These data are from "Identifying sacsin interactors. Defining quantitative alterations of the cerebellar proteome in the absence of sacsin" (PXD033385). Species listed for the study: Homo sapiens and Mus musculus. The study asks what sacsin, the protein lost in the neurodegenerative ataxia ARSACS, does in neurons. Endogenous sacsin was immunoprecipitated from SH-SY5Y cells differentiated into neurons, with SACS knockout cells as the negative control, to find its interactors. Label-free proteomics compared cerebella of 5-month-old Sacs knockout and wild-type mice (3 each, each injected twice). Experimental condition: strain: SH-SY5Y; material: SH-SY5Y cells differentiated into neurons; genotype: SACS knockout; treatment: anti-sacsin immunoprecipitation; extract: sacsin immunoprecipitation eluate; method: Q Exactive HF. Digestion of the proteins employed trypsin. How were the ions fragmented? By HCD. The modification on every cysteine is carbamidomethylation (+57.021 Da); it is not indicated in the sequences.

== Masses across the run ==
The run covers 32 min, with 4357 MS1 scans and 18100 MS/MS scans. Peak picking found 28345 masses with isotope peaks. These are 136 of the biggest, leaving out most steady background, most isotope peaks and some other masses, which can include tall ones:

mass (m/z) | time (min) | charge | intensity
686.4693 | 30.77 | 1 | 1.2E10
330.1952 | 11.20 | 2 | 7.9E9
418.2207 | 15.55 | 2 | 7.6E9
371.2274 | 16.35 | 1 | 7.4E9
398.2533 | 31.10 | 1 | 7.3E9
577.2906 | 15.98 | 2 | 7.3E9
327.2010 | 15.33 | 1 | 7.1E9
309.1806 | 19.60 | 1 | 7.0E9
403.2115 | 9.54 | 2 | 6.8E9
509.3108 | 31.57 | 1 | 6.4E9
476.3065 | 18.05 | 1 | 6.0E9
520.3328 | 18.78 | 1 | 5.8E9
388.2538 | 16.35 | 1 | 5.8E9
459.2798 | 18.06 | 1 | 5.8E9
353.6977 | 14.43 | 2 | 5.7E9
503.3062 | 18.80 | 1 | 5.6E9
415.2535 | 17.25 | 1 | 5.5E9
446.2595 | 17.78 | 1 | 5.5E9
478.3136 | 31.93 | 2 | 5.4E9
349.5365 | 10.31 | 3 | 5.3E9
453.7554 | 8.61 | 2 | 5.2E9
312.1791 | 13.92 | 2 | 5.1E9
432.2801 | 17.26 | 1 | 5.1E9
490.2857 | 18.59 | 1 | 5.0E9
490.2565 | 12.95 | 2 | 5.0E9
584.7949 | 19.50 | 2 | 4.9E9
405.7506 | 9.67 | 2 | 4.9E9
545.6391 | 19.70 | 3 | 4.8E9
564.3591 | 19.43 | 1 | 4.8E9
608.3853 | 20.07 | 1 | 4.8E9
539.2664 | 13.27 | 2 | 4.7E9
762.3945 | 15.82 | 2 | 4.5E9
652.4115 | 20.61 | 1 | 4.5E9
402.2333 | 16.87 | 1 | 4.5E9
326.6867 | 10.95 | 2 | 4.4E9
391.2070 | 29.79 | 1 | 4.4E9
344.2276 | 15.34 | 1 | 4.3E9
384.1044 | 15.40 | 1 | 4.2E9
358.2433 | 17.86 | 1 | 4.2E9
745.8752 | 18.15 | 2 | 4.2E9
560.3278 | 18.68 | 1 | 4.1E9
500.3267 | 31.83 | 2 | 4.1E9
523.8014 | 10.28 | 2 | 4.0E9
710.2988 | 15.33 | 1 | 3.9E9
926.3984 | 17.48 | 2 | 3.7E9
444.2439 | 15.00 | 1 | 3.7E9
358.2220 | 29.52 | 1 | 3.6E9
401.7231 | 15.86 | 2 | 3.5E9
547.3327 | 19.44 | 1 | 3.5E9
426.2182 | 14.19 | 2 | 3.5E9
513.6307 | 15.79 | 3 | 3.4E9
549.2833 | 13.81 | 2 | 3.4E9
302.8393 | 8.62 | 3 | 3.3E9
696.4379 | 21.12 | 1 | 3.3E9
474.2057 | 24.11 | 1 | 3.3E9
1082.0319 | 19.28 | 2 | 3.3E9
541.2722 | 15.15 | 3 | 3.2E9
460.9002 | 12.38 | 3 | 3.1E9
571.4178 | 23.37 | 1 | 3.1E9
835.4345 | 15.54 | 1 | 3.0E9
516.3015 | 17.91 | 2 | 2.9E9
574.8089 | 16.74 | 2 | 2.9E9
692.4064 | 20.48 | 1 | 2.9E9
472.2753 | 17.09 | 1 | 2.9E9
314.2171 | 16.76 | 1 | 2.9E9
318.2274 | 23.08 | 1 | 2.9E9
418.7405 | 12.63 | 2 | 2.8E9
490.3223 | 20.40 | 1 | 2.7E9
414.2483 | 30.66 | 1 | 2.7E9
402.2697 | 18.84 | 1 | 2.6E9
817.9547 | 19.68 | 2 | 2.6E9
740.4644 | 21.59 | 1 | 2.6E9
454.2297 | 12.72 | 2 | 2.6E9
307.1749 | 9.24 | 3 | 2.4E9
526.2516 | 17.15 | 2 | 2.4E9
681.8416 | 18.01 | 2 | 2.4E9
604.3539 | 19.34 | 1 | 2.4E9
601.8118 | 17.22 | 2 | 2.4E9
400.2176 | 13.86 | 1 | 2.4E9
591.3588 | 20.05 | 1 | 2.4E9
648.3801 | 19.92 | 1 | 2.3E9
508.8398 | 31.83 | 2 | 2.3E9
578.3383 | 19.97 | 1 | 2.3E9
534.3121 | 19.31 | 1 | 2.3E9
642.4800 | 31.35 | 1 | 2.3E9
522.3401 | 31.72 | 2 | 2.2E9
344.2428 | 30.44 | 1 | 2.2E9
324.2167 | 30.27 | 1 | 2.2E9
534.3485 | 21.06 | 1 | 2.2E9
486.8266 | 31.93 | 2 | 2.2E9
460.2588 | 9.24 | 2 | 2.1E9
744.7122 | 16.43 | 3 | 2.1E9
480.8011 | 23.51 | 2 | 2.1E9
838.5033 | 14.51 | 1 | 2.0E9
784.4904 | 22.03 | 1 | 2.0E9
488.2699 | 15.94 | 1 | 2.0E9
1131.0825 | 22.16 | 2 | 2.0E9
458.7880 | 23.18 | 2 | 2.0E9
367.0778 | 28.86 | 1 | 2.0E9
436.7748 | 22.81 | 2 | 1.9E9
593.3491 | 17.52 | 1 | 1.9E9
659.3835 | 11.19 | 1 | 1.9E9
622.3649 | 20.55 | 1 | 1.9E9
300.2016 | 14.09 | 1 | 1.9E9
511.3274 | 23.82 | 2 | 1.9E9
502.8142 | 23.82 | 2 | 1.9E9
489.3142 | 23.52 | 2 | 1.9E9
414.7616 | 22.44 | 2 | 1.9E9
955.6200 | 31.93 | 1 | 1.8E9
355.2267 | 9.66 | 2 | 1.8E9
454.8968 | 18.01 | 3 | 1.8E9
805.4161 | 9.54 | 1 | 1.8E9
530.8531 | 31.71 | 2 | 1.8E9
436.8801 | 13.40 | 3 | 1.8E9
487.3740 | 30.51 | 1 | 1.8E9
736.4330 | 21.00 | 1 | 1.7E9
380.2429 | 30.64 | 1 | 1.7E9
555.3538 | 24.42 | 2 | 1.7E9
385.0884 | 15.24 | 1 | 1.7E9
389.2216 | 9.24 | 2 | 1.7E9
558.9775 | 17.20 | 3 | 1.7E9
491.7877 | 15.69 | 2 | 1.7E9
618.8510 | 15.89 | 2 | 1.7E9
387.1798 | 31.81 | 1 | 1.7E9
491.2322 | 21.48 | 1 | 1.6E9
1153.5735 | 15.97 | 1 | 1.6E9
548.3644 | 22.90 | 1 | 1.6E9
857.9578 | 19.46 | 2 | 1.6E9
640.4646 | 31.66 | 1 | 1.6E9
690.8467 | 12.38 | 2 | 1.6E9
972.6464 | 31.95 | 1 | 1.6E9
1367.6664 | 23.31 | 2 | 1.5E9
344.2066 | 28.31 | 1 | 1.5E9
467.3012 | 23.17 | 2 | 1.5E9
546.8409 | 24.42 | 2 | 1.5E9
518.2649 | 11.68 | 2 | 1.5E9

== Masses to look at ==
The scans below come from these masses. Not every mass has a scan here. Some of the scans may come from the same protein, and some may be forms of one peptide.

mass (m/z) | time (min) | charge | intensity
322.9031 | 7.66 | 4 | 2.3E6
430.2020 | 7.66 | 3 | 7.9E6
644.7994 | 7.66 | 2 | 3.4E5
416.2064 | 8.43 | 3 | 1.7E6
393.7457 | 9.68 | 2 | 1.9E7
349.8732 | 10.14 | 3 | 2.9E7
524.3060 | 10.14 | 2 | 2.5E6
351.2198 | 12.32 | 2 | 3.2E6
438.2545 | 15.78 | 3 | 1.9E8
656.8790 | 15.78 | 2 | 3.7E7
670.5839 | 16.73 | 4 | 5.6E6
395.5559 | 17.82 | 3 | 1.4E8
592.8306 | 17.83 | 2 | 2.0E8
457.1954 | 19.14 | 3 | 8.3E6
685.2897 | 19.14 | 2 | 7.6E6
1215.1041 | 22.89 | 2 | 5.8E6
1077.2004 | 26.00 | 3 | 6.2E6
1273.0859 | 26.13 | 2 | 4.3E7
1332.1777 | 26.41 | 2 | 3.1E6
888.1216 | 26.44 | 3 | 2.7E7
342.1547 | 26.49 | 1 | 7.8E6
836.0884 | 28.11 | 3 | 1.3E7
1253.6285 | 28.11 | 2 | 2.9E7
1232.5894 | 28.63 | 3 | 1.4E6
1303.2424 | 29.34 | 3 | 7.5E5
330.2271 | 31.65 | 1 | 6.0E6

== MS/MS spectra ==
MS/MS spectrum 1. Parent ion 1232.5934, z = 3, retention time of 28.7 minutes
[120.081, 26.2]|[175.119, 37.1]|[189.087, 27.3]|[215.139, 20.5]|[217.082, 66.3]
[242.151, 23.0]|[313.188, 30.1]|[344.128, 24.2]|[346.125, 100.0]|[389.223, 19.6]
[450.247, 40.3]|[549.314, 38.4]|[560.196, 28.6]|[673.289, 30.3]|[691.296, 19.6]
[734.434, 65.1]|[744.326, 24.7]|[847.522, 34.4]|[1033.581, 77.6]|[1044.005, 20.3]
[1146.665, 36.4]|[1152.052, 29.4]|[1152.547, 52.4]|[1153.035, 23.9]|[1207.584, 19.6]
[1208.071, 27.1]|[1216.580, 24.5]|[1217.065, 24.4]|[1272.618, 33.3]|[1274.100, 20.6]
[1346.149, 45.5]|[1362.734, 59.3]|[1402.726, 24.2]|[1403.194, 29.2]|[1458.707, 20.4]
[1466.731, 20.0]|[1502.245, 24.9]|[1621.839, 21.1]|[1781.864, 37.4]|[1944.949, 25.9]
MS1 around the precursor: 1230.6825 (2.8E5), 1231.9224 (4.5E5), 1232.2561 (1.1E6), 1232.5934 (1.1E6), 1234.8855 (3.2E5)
Peptide call: SEEMTLAQLFLQSEAAYCCVSELGELGKVQFR picked at isotope +2 (confident)
Fragment assignments:
* 120.081 = imm. F
* 175.119 = y1
* 189.087 = a2
* 215.139 = int TL
* 217.082 = b2
* 242.151 = int QL
* 313.188 = int LAQ
* 346.125 = b3
* 450.247 = y3
* 549.314 = y4
* 560.196 = b5-H2O
* 673.289 = b6-H2O
* 691.296 = b6
* 734.434 = y6
* 744.326 = b7-H2O
* 847.522 = y7
* 1033.581 = y9
* 1044.005 = y18(2+)
* 1146.665 = y10
* 1152.052 = y20(2+)
* 1152.547 = y20(2+)+i
* 1272.618 = y22(2+)
* 1346.149 = y23(2+)
* 1362.734 = y12
* 1466.731 = y25(2+)
* 1502.245 = y26(2+)
* 1621.839 = y14
* 1781.864 = y15
* 1944.949 = y16

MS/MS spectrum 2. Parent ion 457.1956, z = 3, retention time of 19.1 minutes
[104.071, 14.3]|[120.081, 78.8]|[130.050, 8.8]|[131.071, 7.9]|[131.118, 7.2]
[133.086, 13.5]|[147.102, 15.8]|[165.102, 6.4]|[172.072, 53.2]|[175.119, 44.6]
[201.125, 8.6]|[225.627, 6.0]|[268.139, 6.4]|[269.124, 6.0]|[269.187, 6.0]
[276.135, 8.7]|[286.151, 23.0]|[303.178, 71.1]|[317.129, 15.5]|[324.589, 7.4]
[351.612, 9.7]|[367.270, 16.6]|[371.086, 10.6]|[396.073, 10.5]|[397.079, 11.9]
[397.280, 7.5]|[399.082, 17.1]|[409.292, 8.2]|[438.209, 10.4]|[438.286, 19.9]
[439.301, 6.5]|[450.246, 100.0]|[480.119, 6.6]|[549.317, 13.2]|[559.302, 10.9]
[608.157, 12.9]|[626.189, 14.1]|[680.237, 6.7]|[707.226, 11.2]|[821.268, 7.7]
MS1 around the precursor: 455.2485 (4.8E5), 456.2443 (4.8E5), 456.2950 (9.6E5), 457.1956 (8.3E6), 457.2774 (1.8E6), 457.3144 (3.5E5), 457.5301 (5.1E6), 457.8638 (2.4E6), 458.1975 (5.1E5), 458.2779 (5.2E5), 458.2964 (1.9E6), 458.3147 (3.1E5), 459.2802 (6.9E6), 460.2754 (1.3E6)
Peptide call: DLNPDVNVFQR with an iron(III) ion in place of three protons (+52.911 Da) (unlocalised) (fairly confident)
Fragment assignments:
* 120.081 = imm. F
* 175.119 = y1
* 201.125 = a2
* 225.627 = y3(2+)
* 276.135 = int FQ
* 286.151 = y2-NH3
* 303.178 = y2
* 450.246 = y3
* 549.317 = y4
* 608.157 = b5
* 707.226 = b6
* 821.268 = b7

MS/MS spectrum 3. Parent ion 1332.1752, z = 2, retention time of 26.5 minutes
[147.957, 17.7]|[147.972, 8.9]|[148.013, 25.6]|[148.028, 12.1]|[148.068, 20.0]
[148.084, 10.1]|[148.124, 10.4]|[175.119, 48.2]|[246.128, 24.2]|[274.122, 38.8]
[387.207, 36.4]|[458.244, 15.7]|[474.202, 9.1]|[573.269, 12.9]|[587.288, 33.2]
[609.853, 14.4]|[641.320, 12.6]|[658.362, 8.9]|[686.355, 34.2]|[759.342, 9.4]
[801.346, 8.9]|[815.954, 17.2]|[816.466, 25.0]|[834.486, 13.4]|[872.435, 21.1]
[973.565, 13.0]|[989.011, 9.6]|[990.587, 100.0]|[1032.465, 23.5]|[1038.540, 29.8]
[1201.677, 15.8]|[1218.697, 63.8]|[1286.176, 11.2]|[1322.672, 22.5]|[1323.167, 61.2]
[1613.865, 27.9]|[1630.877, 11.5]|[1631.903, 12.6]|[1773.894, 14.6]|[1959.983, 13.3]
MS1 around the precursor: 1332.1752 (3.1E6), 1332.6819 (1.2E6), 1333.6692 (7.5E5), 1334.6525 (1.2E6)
Peptide call: CLIAEVWCPVTDLDSIQFALRR picked at isotope +1 (fairly confident)
Fragment assignments:
* 175.119 = y1
* 246.128 = a2
* 274.122 = b2
* 387.207 = b3
* 458.244 = b4
* 587.288 = b5
* 641.320 = int PVTDLD
* 658.362 = y11-H2O(2+)
* 686.355 = b6
* 815.954 = y14(2+)
* 872.435 = b7
* 973.565 = y8-NH3
* 989.011 = y16(2+)
* 990.587 = y8
* 1032.465 = b8
* 1038.540 = y17(2+)
* 1201.677 = y10-NH3
* 1218.697 = y10
* 1322.672 = p-H2O(2+)
* 1323.167 = p-NH3(2+)
* 1613.865 = y14-NH3
* 1773.894 = y15-NH3
* 1959.983 = y16-NH3

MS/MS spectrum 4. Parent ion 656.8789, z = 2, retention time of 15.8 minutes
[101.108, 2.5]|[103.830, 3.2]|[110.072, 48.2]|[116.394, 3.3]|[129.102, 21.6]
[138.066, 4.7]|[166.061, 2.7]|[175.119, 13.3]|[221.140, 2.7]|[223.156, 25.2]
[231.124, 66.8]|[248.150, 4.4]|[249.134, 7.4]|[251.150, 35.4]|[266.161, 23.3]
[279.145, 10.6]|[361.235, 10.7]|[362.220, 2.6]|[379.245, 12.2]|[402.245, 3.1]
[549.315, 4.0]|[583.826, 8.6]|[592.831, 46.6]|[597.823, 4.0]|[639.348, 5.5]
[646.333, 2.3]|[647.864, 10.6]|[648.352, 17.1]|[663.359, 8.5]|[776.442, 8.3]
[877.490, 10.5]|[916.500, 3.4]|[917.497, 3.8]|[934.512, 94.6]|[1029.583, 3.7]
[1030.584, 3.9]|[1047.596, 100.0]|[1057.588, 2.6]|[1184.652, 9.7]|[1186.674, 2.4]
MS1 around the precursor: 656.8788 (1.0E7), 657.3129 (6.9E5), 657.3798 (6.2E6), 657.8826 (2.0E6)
Peptide call: KHLGTLNFGGIR (confident)
Fragment assignments:
* 101.108 = a1
* 110.072 = imm. H
* 175.119 = y1
* 223.156 = int HL-CO
* 248.150 = b2-H2O
* 249.134 = b2-NH3
* 251.150 = int HL
* 266.161 = b2
* 361.235 = b3-H2O
* 362.220 = b3-NH3
* 379.245 = b3
* 402.245 = y4
* 549.315 = y5
* 583.826 = y11-H2O(2+)
* 592.831 = y11(2+)
* 646.333 = y6-NH3
* 663.359 = y6
* 776.442 = y7
* 877.490 = y8
* 916.500 = y9-H2O
* 917.497 = y9-H2O+i
* 934.512 = y9
* 1029.583 = y10-H2O
* 1030.584 = y10-H2O+i
* 1047.596 = y10
* 1184.652 = y11

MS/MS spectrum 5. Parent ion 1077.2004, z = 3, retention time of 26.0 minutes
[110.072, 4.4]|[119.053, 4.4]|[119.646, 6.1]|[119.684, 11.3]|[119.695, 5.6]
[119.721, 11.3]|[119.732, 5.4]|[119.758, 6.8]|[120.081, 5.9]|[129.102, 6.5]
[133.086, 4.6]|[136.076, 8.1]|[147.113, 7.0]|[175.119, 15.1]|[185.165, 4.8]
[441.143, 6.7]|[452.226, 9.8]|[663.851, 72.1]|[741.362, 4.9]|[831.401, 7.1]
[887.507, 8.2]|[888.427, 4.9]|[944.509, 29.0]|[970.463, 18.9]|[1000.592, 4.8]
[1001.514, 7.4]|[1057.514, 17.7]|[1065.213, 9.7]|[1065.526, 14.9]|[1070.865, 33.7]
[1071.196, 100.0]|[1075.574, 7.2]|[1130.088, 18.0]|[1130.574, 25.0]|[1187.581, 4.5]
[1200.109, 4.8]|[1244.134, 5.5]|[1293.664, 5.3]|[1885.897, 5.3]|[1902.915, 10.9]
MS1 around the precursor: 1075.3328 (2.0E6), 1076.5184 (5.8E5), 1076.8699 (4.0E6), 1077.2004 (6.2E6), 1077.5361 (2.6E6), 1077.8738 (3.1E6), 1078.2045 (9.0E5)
Peptide call: QNRDEVLDNLLAFVCDIRPEIHENYR picked at isotope +1 (fairly confident)
Fragment assignments:
* 110.072 = imm. H
* 120.081 = imm. F
* 136.076 = imm. Y
* 175.119 = y1
* 452.226 = y3
* 663.851 = y10(2+)
* 831.401 = y6
* 970.463 = b8
* 1057.514 = y8
* 1070.865 = p-H2O(3+)
* 1071.196 = p-NH3(3+)
* 1130.088 = y18(2+)
* 1187.581 = y19(2+)
* 1244.134 = y20(2+)
* 1293.664 = y21(2+)
* 1885.897 = b16-NH3
* 1902.915 = b16

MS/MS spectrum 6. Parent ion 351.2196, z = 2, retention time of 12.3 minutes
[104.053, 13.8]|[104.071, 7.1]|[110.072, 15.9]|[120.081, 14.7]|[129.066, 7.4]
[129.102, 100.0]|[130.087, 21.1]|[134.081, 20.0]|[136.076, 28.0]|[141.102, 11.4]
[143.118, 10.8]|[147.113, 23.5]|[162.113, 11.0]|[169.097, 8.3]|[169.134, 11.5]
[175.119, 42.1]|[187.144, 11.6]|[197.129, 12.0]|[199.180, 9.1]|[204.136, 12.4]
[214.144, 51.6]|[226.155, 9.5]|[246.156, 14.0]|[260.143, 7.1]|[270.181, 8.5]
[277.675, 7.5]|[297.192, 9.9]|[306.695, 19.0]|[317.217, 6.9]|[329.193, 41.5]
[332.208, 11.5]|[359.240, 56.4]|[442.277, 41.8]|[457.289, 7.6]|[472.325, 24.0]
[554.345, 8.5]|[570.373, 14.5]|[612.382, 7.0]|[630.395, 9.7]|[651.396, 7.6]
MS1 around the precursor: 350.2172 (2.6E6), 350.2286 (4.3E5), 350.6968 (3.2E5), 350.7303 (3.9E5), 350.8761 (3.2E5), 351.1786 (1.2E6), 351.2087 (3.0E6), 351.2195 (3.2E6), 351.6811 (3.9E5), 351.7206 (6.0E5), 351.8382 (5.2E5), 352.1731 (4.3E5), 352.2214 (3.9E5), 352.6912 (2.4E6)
Peptide call: AGTIIAR (confident)
Fragment assignments:
* 129.066 = b2
* 175.119 = y1
* 246.156 = y2
* 306.695 = y6-H2O(2+)
* 359.240 = y3
* 472.325 = y4
* 612.382 = y6-H2O
* 630.395 = y6

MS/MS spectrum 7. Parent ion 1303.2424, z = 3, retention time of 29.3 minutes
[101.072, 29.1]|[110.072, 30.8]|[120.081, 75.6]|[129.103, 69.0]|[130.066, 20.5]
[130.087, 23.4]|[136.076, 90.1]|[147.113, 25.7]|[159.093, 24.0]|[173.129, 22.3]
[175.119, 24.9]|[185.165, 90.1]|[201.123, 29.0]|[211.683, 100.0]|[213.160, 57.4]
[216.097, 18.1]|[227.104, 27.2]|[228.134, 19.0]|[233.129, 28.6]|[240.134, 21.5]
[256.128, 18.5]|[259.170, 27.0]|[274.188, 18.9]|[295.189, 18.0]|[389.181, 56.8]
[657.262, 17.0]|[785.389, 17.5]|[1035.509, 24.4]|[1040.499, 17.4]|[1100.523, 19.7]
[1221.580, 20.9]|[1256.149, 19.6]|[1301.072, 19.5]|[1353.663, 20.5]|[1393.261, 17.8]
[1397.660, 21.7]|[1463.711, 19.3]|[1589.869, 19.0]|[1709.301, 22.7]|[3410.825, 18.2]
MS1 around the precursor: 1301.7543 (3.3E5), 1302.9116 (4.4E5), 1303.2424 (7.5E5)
Peptide call: no reliable match

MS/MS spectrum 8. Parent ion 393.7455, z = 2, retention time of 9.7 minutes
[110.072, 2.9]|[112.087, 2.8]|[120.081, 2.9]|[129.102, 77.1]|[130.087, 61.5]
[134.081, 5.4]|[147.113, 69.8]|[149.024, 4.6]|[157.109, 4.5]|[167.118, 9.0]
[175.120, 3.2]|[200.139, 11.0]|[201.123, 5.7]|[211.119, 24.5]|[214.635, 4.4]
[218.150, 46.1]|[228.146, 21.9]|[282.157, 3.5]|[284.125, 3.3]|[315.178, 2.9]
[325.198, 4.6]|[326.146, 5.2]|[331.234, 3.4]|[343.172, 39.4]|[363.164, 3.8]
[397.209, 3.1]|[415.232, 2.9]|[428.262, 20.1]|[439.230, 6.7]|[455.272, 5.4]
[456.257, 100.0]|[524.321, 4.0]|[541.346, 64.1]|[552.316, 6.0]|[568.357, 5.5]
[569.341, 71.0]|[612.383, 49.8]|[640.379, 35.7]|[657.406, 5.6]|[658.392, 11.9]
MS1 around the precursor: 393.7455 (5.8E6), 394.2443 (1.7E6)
Peptide call: RGEIIAK (tentative)
Fragment assignments:
* 112.087 = imm. R-NH3
* 129.102 = y1-H2O
* 130.087 = y1-NH3
* 147.113 = y1
* 200.139 = y2-H2O
* 201.123 = y2-NH3
* 218.150 = y2
* 315.178 = a3
* 326.146 = b3-NH3
* 331.234 = y3
* 343.172 = b3
* 428.262 = a4
* 439.230 = b4-NH3
* 456.257 = b4
* 541.346 = a5
* 552.316 = b5-NH3
* 569.341 = b5
* 612.383 = a6
* 640.379 = b6

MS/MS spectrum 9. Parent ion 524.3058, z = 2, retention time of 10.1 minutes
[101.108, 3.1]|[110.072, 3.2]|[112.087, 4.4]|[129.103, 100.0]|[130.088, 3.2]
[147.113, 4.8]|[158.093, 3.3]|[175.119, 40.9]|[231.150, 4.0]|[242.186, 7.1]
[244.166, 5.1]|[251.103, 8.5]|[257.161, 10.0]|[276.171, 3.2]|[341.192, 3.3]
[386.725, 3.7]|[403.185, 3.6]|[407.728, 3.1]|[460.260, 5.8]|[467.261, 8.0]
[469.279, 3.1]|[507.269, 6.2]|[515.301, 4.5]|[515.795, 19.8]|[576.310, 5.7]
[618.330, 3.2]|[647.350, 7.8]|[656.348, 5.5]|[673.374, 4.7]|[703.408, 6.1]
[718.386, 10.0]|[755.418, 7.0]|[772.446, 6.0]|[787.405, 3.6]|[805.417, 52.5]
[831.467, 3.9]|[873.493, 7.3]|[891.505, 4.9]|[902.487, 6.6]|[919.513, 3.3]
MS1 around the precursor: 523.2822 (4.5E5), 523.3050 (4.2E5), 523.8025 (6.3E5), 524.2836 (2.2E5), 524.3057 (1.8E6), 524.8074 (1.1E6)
Peptide call: KFVNEVRR (confident)
Fragment assignments:
* 101.108 = a1
* 112.087 = imm. R-NH3
* 158.093 = y1-NH3
* 175.119 = y1
* 276.171 = b2
* 386.725 = y6(2+)
* 460.260 = y7(2+)
* 515.301 = p-H2O(2+)
* 515.795 = p-NH3(2+)
* 618.330 = b5
* 656.348 = y5-NH3
* 673.374 = y5
* 755.418 = y6-NH3
* 772.446 = y6
* 873.493 = b7
* 902.487 = y7-NH3
* 919.513 = y7
Likely interfering peptide: LKSAASLNSR/2 at m/z 523.80, with b2 242.186, y5 576.310, y6 647.350, y7 718.386, y8 805.417

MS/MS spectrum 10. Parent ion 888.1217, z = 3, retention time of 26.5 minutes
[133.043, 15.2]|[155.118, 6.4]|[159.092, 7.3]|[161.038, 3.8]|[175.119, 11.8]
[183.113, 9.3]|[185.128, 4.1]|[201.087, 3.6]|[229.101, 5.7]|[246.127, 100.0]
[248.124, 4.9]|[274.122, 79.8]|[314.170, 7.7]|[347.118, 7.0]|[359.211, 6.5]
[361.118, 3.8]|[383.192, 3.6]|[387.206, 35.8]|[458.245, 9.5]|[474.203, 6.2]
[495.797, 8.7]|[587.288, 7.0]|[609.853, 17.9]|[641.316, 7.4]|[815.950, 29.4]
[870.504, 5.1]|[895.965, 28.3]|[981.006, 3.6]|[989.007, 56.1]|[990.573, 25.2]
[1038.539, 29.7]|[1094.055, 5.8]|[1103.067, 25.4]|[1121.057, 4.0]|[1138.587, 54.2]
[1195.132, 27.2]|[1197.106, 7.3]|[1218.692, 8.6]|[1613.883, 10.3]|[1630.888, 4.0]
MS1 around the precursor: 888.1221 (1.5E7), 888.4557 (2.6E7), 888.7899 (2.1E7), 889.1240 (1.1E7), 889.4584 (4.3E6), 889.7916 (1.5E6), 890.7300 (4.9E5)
Peptide call: CLIAEVWCPVTDLDSIQFALRR (fairly confident)
Fragment assignments:
* 133.043 = a1
* 159.092 = imm. W
* 175.119 = y1
* 185.128 = int IA
* 201.087 = int AE
* 246.127 = a2
* 274.122 = b2
* 314.170 = int IAE
* 347.118 = int WC
* 359.211 = a3
* 387.206 = b3
* 458.245 = b4
* 495.797 = y8(2+)
* 587.288 = b5
* 609.853 = y10(2+)
* 641.316 = int PVTDLD
* 815.950 = y14(2+)
* 895.965 = y15(2+)
* 989.007 = y16(2+)
* 990.573 = y8
* 1038.539 = y17(2+)
* 1094.055 = y18-H2O(2+)
* 1103.067 = y18(2+)
* 1138.587 = y19(2+)
* 1195.132 = y20(2+)
* 1218.692 = y10
* 1613.883 = y14-NH3
* 1630.888 = y14

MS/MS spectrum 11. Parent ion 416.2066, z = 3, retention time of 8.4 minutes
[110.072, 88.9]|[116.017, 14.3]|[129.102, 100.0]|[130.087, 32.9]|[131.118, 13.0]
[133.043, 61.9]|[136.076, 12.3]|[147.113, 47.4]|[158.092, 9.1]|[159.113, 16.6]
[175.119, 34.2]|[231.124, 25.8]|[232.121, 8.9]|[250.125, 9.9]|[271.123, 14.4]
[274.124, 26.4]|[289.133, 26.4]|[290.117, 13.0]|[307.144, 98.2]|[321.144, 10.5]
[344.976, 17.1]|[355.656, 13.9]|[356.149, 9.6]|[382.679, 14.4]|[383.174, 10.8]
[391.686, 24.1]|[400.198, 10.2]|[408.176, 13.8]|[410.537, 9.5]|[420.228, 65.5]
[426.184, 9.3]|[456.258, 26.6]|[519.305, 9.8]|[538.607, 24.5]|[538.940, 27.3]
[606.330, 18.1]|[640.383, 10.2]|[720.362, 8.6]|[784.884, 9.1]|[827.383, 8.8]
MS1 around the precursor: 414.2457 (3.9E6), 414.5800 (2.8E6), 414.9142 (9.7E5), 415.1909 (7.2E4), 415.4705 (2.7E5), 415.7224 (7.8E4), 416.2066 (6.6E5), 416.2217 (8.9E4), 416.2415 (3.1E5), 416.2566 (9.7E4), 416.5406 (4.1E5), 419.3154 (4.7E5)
Peptide call: CKHTNSVICK (confident)
Fragment assignments:
* 110.072 = imm. H
* 129.102 = y1-H2O
* 130.087 = y1-NH3
* 133.043 = a1
* 147.113 = y1
* 271.123 = b2-H2O
* 274.124 = int IC
* 289.133 = b2
* 290.117 = y2-NH3
* 307.144 = y2
* 321.144 = b5(2+)
* 355.656 = b6-H2O(2+)
* 356.149 = b6-NH3(2+)
* 408.176 = b3-H2O
* 420.228 = y3
* 606.330 = y5
* 827.383 = b7

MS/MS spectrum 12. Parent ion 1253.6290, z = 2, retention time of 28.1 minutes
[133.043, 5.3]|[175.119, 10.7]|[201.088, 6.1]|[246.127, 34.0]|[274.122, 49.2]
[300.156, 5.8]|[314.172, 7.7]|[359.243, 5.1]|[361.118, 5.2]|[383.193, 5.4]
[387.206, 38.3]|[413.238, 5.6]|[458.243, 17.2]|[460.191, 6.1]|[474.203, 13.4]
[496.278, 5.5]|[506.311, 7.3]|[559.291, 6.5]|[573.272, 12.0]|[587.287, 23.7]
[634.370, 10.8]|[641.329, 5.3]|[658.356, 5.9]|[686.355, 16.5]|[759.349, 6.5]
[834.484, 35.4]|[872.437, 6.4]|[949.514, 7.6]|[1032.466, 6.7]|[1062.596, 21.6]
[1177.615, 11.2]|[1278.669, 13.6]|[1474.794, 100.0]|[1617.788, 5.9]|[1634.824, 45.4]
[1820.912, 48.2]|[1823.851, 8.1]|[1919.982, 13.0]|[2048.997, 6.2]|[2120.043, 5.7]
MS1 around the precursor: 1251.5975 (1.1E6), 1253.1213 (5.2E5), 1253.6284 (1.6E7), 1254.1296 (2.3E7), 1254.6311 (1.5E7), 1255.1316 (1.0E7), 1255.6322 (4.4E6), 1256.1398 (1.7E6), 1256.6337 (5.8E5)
Relative to scan 10, this peptide measures about 156.10 Da lighter. Shared peaks include scan 10's b2, b3, b4, b5 and y1. Moved by the same mass: scan 10's y8 to 834.484 (y7 here), y10 to 1062.596 (y9 here), y14 to 1474.794 (y13 here).
Peptide call: CLIAEVWCPVTDLDSIQFALR (confident)
Fragment assignments:
* 133.043 = a1
* 175.119 = y1
* 201.088 = int AE
* 246.127 = a2
* 274.122 = b2
* 300.156 = int AEV
* 314.172 = int IAE
* 359.243 = y3
* 387.206 = b3
* 413.238 = int IAEV
* 458.243 = b4
* 506.311 = y4
* 559.291 = a5
* 587.287 = b5
* 634.370 = y5
* 658.356 = a6
* 686.355 = b6
* 834.484 = y7
* 872.437 = b7
* 949.514 = y8
* 1032.466 = b8
* 1062.596 = y9
* 1177.615 = y10
* 1278.669 = y11
* 1474.794 = y13
* 1617.788 = y14-NH3
* 1634.824 = y14
* 1820.912 = y15
* 1919.982 = y16
* 2048.997 = y17
* 2120.043 = y18

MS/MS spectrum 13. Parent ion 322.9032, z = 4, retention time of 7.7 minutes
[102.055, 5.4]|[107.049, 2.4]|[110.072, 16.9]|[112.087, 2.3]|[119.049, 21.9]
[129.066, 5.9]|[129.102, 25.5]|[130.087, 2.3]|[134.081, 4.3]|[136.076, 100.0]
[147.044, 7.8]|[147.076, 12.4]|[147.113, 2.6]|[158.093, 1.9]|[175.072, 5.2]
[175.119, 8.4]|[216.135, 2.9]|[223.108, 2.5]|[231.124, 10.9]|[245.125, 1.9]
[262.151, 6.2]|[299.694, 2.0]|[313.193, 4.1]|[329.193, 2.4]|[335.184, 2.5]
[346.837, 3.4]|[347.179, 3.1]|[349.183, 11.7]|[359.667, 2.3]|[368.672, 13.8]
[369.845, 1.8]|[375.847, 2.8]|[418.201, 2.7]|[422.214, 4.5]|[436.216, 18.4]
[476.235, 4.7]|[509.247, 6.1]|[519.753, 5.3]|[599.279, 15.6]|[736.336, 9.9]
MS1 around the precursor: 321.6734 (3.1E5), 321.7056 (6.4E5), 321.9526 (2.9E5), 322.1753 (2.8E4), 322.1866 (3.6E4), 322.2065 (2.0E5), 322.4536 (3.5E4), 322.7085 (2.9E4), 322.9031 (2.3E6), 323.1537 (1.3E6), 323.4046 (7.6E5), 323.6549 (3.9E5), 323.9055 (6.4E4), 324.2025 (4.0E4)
Peptide call: YSSSKHYSSSR (confident)
Fragment assignments:
* 110.072 = imm. H
* 112.087 = imm. R-NH3
* 136.076 = imm. Y
* 147.076 = int SS-CO
* 158.093 = y1-NH3
* 175.072 = int SS
* 175.119 = y1
* 216.135 = int SK
* 223.108 = a2
* 245.125 = y2-NH3
* 262.151 = y2
* 346.837 = y9(3+)
* 349.183 = y3
* 359.667 = y6-H2O(2+)
* 368.672 = y6(2+)
* 375.847 = y10(3+)
* 418.201 = y4-H2O
* 436.216 = y4
* 476.235 = y8(2+)
* 519.753 = y9(2+)
* 599.279 = y5
* 736.336 = y6

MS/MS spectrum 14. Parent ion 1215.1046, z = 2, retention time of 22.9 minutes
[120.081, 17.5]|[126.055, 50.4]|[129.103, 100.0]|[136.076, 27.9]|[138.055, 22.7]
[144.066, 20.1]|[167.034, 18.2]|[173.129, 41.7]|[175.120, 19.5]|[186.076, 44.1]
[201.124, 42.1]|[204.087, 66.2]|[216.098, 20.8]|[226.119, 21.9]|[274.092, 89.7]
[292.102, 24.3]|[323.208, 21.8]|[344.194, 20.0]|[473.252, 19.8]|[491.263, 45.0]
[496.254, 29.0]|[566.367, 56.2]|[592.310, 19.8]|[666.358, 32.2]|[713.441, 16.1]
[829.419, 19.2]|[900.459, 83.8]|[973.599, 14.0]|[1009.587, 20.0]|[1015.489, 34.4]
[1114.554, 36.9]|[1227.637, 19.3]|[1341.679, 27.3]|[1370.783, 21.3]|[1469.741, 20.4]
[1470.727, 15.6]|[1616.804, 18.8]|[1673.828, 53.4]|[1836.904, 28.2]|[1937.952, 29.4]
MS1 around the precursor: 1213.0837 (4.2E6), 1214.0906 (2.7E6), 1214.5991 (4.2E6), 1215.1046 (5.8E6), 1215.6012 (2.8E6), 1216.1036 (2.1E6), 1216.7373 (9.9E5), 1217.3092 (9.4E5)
Peptide call: TNKFTYGFQNIVDAYGIGTYR picked at isotope +1 (confident)
Fragment assignments:
* 120.081 = imm. F
* 136.076 = imm. Y
* 175.120 = y1
* 216.098 = b2
* 344.194 = b3
* 473.252 = b4-H2O
* 491.263 = b4
* 496.254 = y4
* 592.310 = b5
* 666.358 = y6
* 829.419 = y7
* 900.459 = y8
* 1015.489 = y9
* 1114.554 = y10
* 1227.637 = y11
* 1341.679 = y12
* 1469.741 = y13
* 1616.804 = y14
* 1673.828 = y15
* 1836.904 = y16
* 1937.952 = y17

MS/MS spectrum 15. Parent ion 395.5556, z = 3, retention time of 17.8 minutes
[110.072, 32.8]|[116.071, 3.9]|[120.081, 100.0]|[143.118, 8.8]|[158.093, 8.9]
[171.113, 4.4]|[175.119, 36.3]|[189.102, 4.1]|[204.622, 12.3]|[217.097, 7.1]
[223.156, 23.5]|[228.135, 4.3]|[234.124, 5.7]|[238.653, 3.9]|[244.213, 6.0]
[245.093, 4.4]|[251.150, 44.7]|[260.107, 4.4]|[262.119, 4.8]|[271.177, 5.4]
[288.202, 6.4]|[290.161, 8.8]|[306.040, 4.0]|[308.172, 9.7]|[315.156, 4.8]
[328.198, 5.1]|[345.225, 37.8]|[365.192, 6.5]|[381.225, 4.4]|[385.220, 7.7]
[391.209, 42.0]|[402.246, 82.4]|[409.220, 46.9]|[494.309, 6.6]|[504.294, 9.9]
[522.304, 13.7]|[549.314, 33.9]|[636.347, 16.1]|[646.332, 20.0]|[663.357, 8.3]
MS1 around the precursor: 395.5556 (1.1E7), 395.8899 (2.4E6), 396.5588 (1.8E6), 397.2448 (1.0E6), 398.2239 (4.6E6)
Relative to scan 4, the neutral mass is about 128.10 Da lighter. Recurring here: scan 4's y1, y4, y5 and y6. Shifted by that mass: that scan's b3 to 251.150 (b2 here).
Peptide call: HLGTLNFGGIR (confident)
Fragment assignments:
* 110.072 = imm. H
* 120.081 = imm. F
* 143.118 = int LG-CO
* 158.093 = y1-NH3
* 171.113 = int LG
* 175.119 = y1
* 223.156 = a2
* 228.135 = int LN
* 234.124 = int NF-CO
* 251.150 = b2
* 262.119 = int NF
* 271.177 = y2-NH3
* 288.202 = y2
* 290.161 = b3-H2O
* 308.172 = b3
* 328.198 = y3-NH3
* 345.225 = y3
* 381.225 = a4
* 385.220 = y4-NH3
* 391.209 = b4-H2O
* 402.246 = y4
* 409.220 = b4
* 494.309 = a5
* 504.294 = b5-H2O
* 522.304 = b5
* 549.314 = y5
* 636.347 = b6
* 646.332 = y6-NH3
* 663.357 = y6

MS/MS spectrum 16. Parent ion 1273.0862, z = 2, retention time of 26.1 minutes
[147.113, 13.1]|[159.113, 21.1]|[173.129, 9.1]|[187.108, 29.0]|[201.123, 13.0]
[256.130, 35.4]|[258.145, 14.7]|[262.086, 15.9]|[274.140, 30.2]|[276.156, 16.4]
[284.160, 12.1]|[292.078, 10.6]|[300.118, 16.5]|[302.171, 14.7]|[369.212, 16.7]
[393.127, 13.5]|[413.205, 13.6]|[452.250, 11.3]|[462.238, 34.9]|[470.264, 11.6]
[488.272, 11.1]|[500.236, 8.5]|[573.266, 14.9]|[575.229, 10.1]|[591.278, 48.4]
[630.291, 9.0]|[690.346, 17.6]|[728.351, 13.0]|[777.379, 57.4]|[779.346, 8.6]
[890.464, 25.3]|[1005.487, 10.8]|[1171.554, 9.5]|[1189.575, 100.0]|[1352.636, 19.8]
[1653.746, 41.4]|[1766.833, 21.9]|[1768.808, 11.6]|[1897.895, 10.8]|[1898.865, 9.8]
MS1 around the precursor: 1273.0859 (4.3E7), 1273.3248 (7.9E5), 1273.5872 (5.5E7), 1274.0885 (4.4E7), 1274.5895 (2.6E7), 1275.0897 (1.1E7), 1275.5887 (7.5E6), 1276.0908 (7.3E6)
Peptide call: SVSLTCMIN(-nh3)GFYPSDISVEWEK (leaning)
Fragment assignments:
* 147.113 = y1
* 159.113 = a2
* 173.129 = int SL-CO
* 187.108 = b2
* 201.123 = int SL
* 256.130 = b3-H2O
* 258.145 = y2-H2O
* 262.086 = int TC
* 274.140 = b3
* 276.156 = y2
* 284.160 = int SLT-H2O
* 292.078 = int CM
* 300.118 = int PSD
* 302.171 = int SLT
* 369.212 = b4-H2O
* 393.127 = int TCM
* 413.205 = int PSDI
* 462.238 = y3
* 470.264 = b5-H2O
* 488.272 = b5
* 500.236 = int PSDIS
* 573.266 = y4-H2O
* 591.278 = y4
* 630.291 = b6-H2O
* 690.346 = y5
* 777.379 = y6
* 779.346 = b7
* 890.464 = y7
* 1005.487 = y8
* 1189.575 = y10
* 1352.636 = y11
* 1653.746 = y14
* 1766.833 = y15
* 1768.808 = b16

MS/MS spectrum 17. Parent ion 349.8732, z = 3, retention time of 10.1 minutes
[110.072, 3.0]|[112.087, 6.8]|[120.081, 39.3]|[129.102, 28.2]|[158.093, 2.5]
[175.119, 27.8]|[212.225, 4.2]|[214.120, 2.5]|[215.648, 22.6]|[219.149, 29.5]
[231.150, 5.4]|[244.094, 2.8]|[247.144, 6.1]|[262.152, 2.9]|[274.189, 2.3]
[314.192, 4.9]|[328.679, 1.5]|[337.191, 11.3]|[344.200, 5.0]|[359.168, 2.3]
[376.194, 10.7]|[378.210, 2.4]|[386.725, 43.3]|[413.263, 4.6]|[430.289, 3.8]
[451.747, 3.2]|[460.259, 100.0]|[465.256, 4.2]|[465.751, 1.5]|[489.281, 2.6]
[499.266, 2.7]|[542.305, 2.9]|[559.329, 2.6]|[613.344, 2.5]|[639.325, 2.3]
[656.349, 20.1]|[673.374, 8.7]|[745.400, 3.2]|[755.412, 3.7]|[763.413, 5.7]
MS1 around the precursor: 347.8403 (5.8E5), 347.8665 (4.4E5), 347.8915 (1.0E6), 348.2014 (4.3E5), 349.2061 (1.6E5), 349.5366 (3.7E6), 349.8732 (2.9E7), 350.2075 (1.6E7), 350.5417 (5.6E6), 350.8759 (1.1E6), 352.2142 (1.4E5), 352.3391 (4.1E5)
Same neutral mass as scan 9, in a different charge state and at about the same time. The peaks in common include scan 9's y1, y5, y6(2+) and y7(2+).
Peptide call: KFVNEVRR (confident)
Fragment assignments:
* 112.087 = imm. R-NH3
* 120.081 = imm. F
* 158.093 = y1-NH3
* 175.119 = y1
* 214.120 = int VN
* 215.648 = y3(2+)
* 219.149 = int FV-CO
* 244.094 = int NE
* 247.144 = int FV
* 314.192 = y2-NH3
* 328.679 = y5-NH3(2+)
* 337.191 = y5(2+)
* 344.200 = p-NH3(3+)
* 378.210 = y6-NH3(2+)
* 386.725 = y6(2+)
* 413.263 = y3-NH3
* 430.289 = y3
* 451.747 = y7-NH3(2+)
* 460.259 = y7(2+)
* 489.281 = b4
* 499.266 = int NEVR
* 542.305 = y4-NH3
* 559.329 = y4
* 656.349 = y5-NH3
* 673.374 = y5
* 755.412 = y6-NH3

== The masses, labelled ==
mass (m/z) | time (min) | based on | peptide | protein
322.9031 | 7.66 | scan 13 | YSSSKHYSSSR | KRT10 (or a close relative), a contaminant
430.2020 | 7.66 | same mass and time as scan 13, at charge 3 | YSSSKHYSSSR | KRT10 (or a close relative), a contaminant
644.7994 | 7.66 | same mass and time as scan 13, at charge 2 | YSSSKHYSSSR | KRT10 (or a close relative), a contaminant
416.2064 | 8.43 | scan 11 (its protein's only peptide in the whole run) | CKHTNSVICK | SPRY4 (rests on one peptide)
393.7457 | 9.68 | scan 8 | RGEIIAK (uncertain) | -
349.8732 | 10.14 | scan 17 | KFVNEVRR | ATP6V0A1 (or a close relative)
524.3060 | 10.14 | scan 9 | KFVNEVRR | ATP6V0A1 (or a close relative)
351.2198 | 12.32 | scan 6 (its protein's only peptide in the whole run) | AGTIIAR | PNPLA6 (rests on one peptide)
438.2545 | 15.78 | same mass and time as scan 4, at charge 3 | KHLGTLNFGGIR | ATP6V0A1
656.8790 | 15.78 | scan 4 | KHLGTLNFGGIR | ATP6V0A1
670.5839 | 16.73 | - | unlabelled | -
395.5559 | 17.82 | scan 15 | HLGTLNFGGIR | ATP6V0A1
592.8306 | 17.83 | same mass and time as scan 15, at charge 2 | HLGTLNFGGIR | ATP6V0A1
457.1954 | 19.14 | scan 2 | DLNPDVNVFQR, carrying an iron(III) ion in place of three protons (+52.911 Da) at an undetermined site | ATP6V0A1
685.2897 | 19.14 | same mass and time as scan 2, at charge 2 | DLNPDVNVFQR + an iron(III) ion in place of three protons (+52.911 Da) (site open) | ATP6V0A1
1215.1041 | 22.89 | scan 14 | TNKFTYGFQNIVDAYGIGTYR picked at isotope +1 | ATP6V0A1
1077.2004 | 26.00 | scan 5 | QNRDEVLDNLLAFVCDIRPEIHENYR picked at isotope +1 | ATP6V1G1
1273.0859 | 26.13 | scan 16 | SVSLTCMIN(-nh3)GFYPSDISVEWEK (uncertain) | -
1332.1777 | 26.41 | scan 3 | CLIAEVWCPVTDLDSIQFALRR picked at isotope +1 | ATP6V0A1
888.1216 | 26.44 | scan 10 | CLIAEVWCPVTDLDSIQFALRR | ATP6V0A1
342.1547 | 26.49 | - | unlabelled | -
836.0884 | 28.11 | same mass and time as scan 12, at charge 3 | CLIAEVWCPVTDLDSIQFALR | ATP6V0A1
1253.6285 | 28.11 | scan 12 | CLIAEVWCPVTDLDSIQFALR | ATP6V0A1
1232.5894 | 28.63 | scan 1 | SEEMTLAQLFLQSEAAYCCVSELGELGKVQFR picked at isotope +2 | ATP6V0A1
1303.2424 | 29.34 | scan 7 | unlabelled | -
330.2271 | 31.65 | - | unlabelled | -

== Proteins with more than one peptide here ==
- Scans 1, 2, 3, 4, 9, 10, 12, 14, 15 and 17: 8 peptides of V-type proton ATPase 116 kDa subunit a 1 (ATP6V0A1, Q93050). These scans cover residues 7-57, 318-339, 367-387 and 666-677 of its 837 residues. 1 of the peptides could also come from a close relative.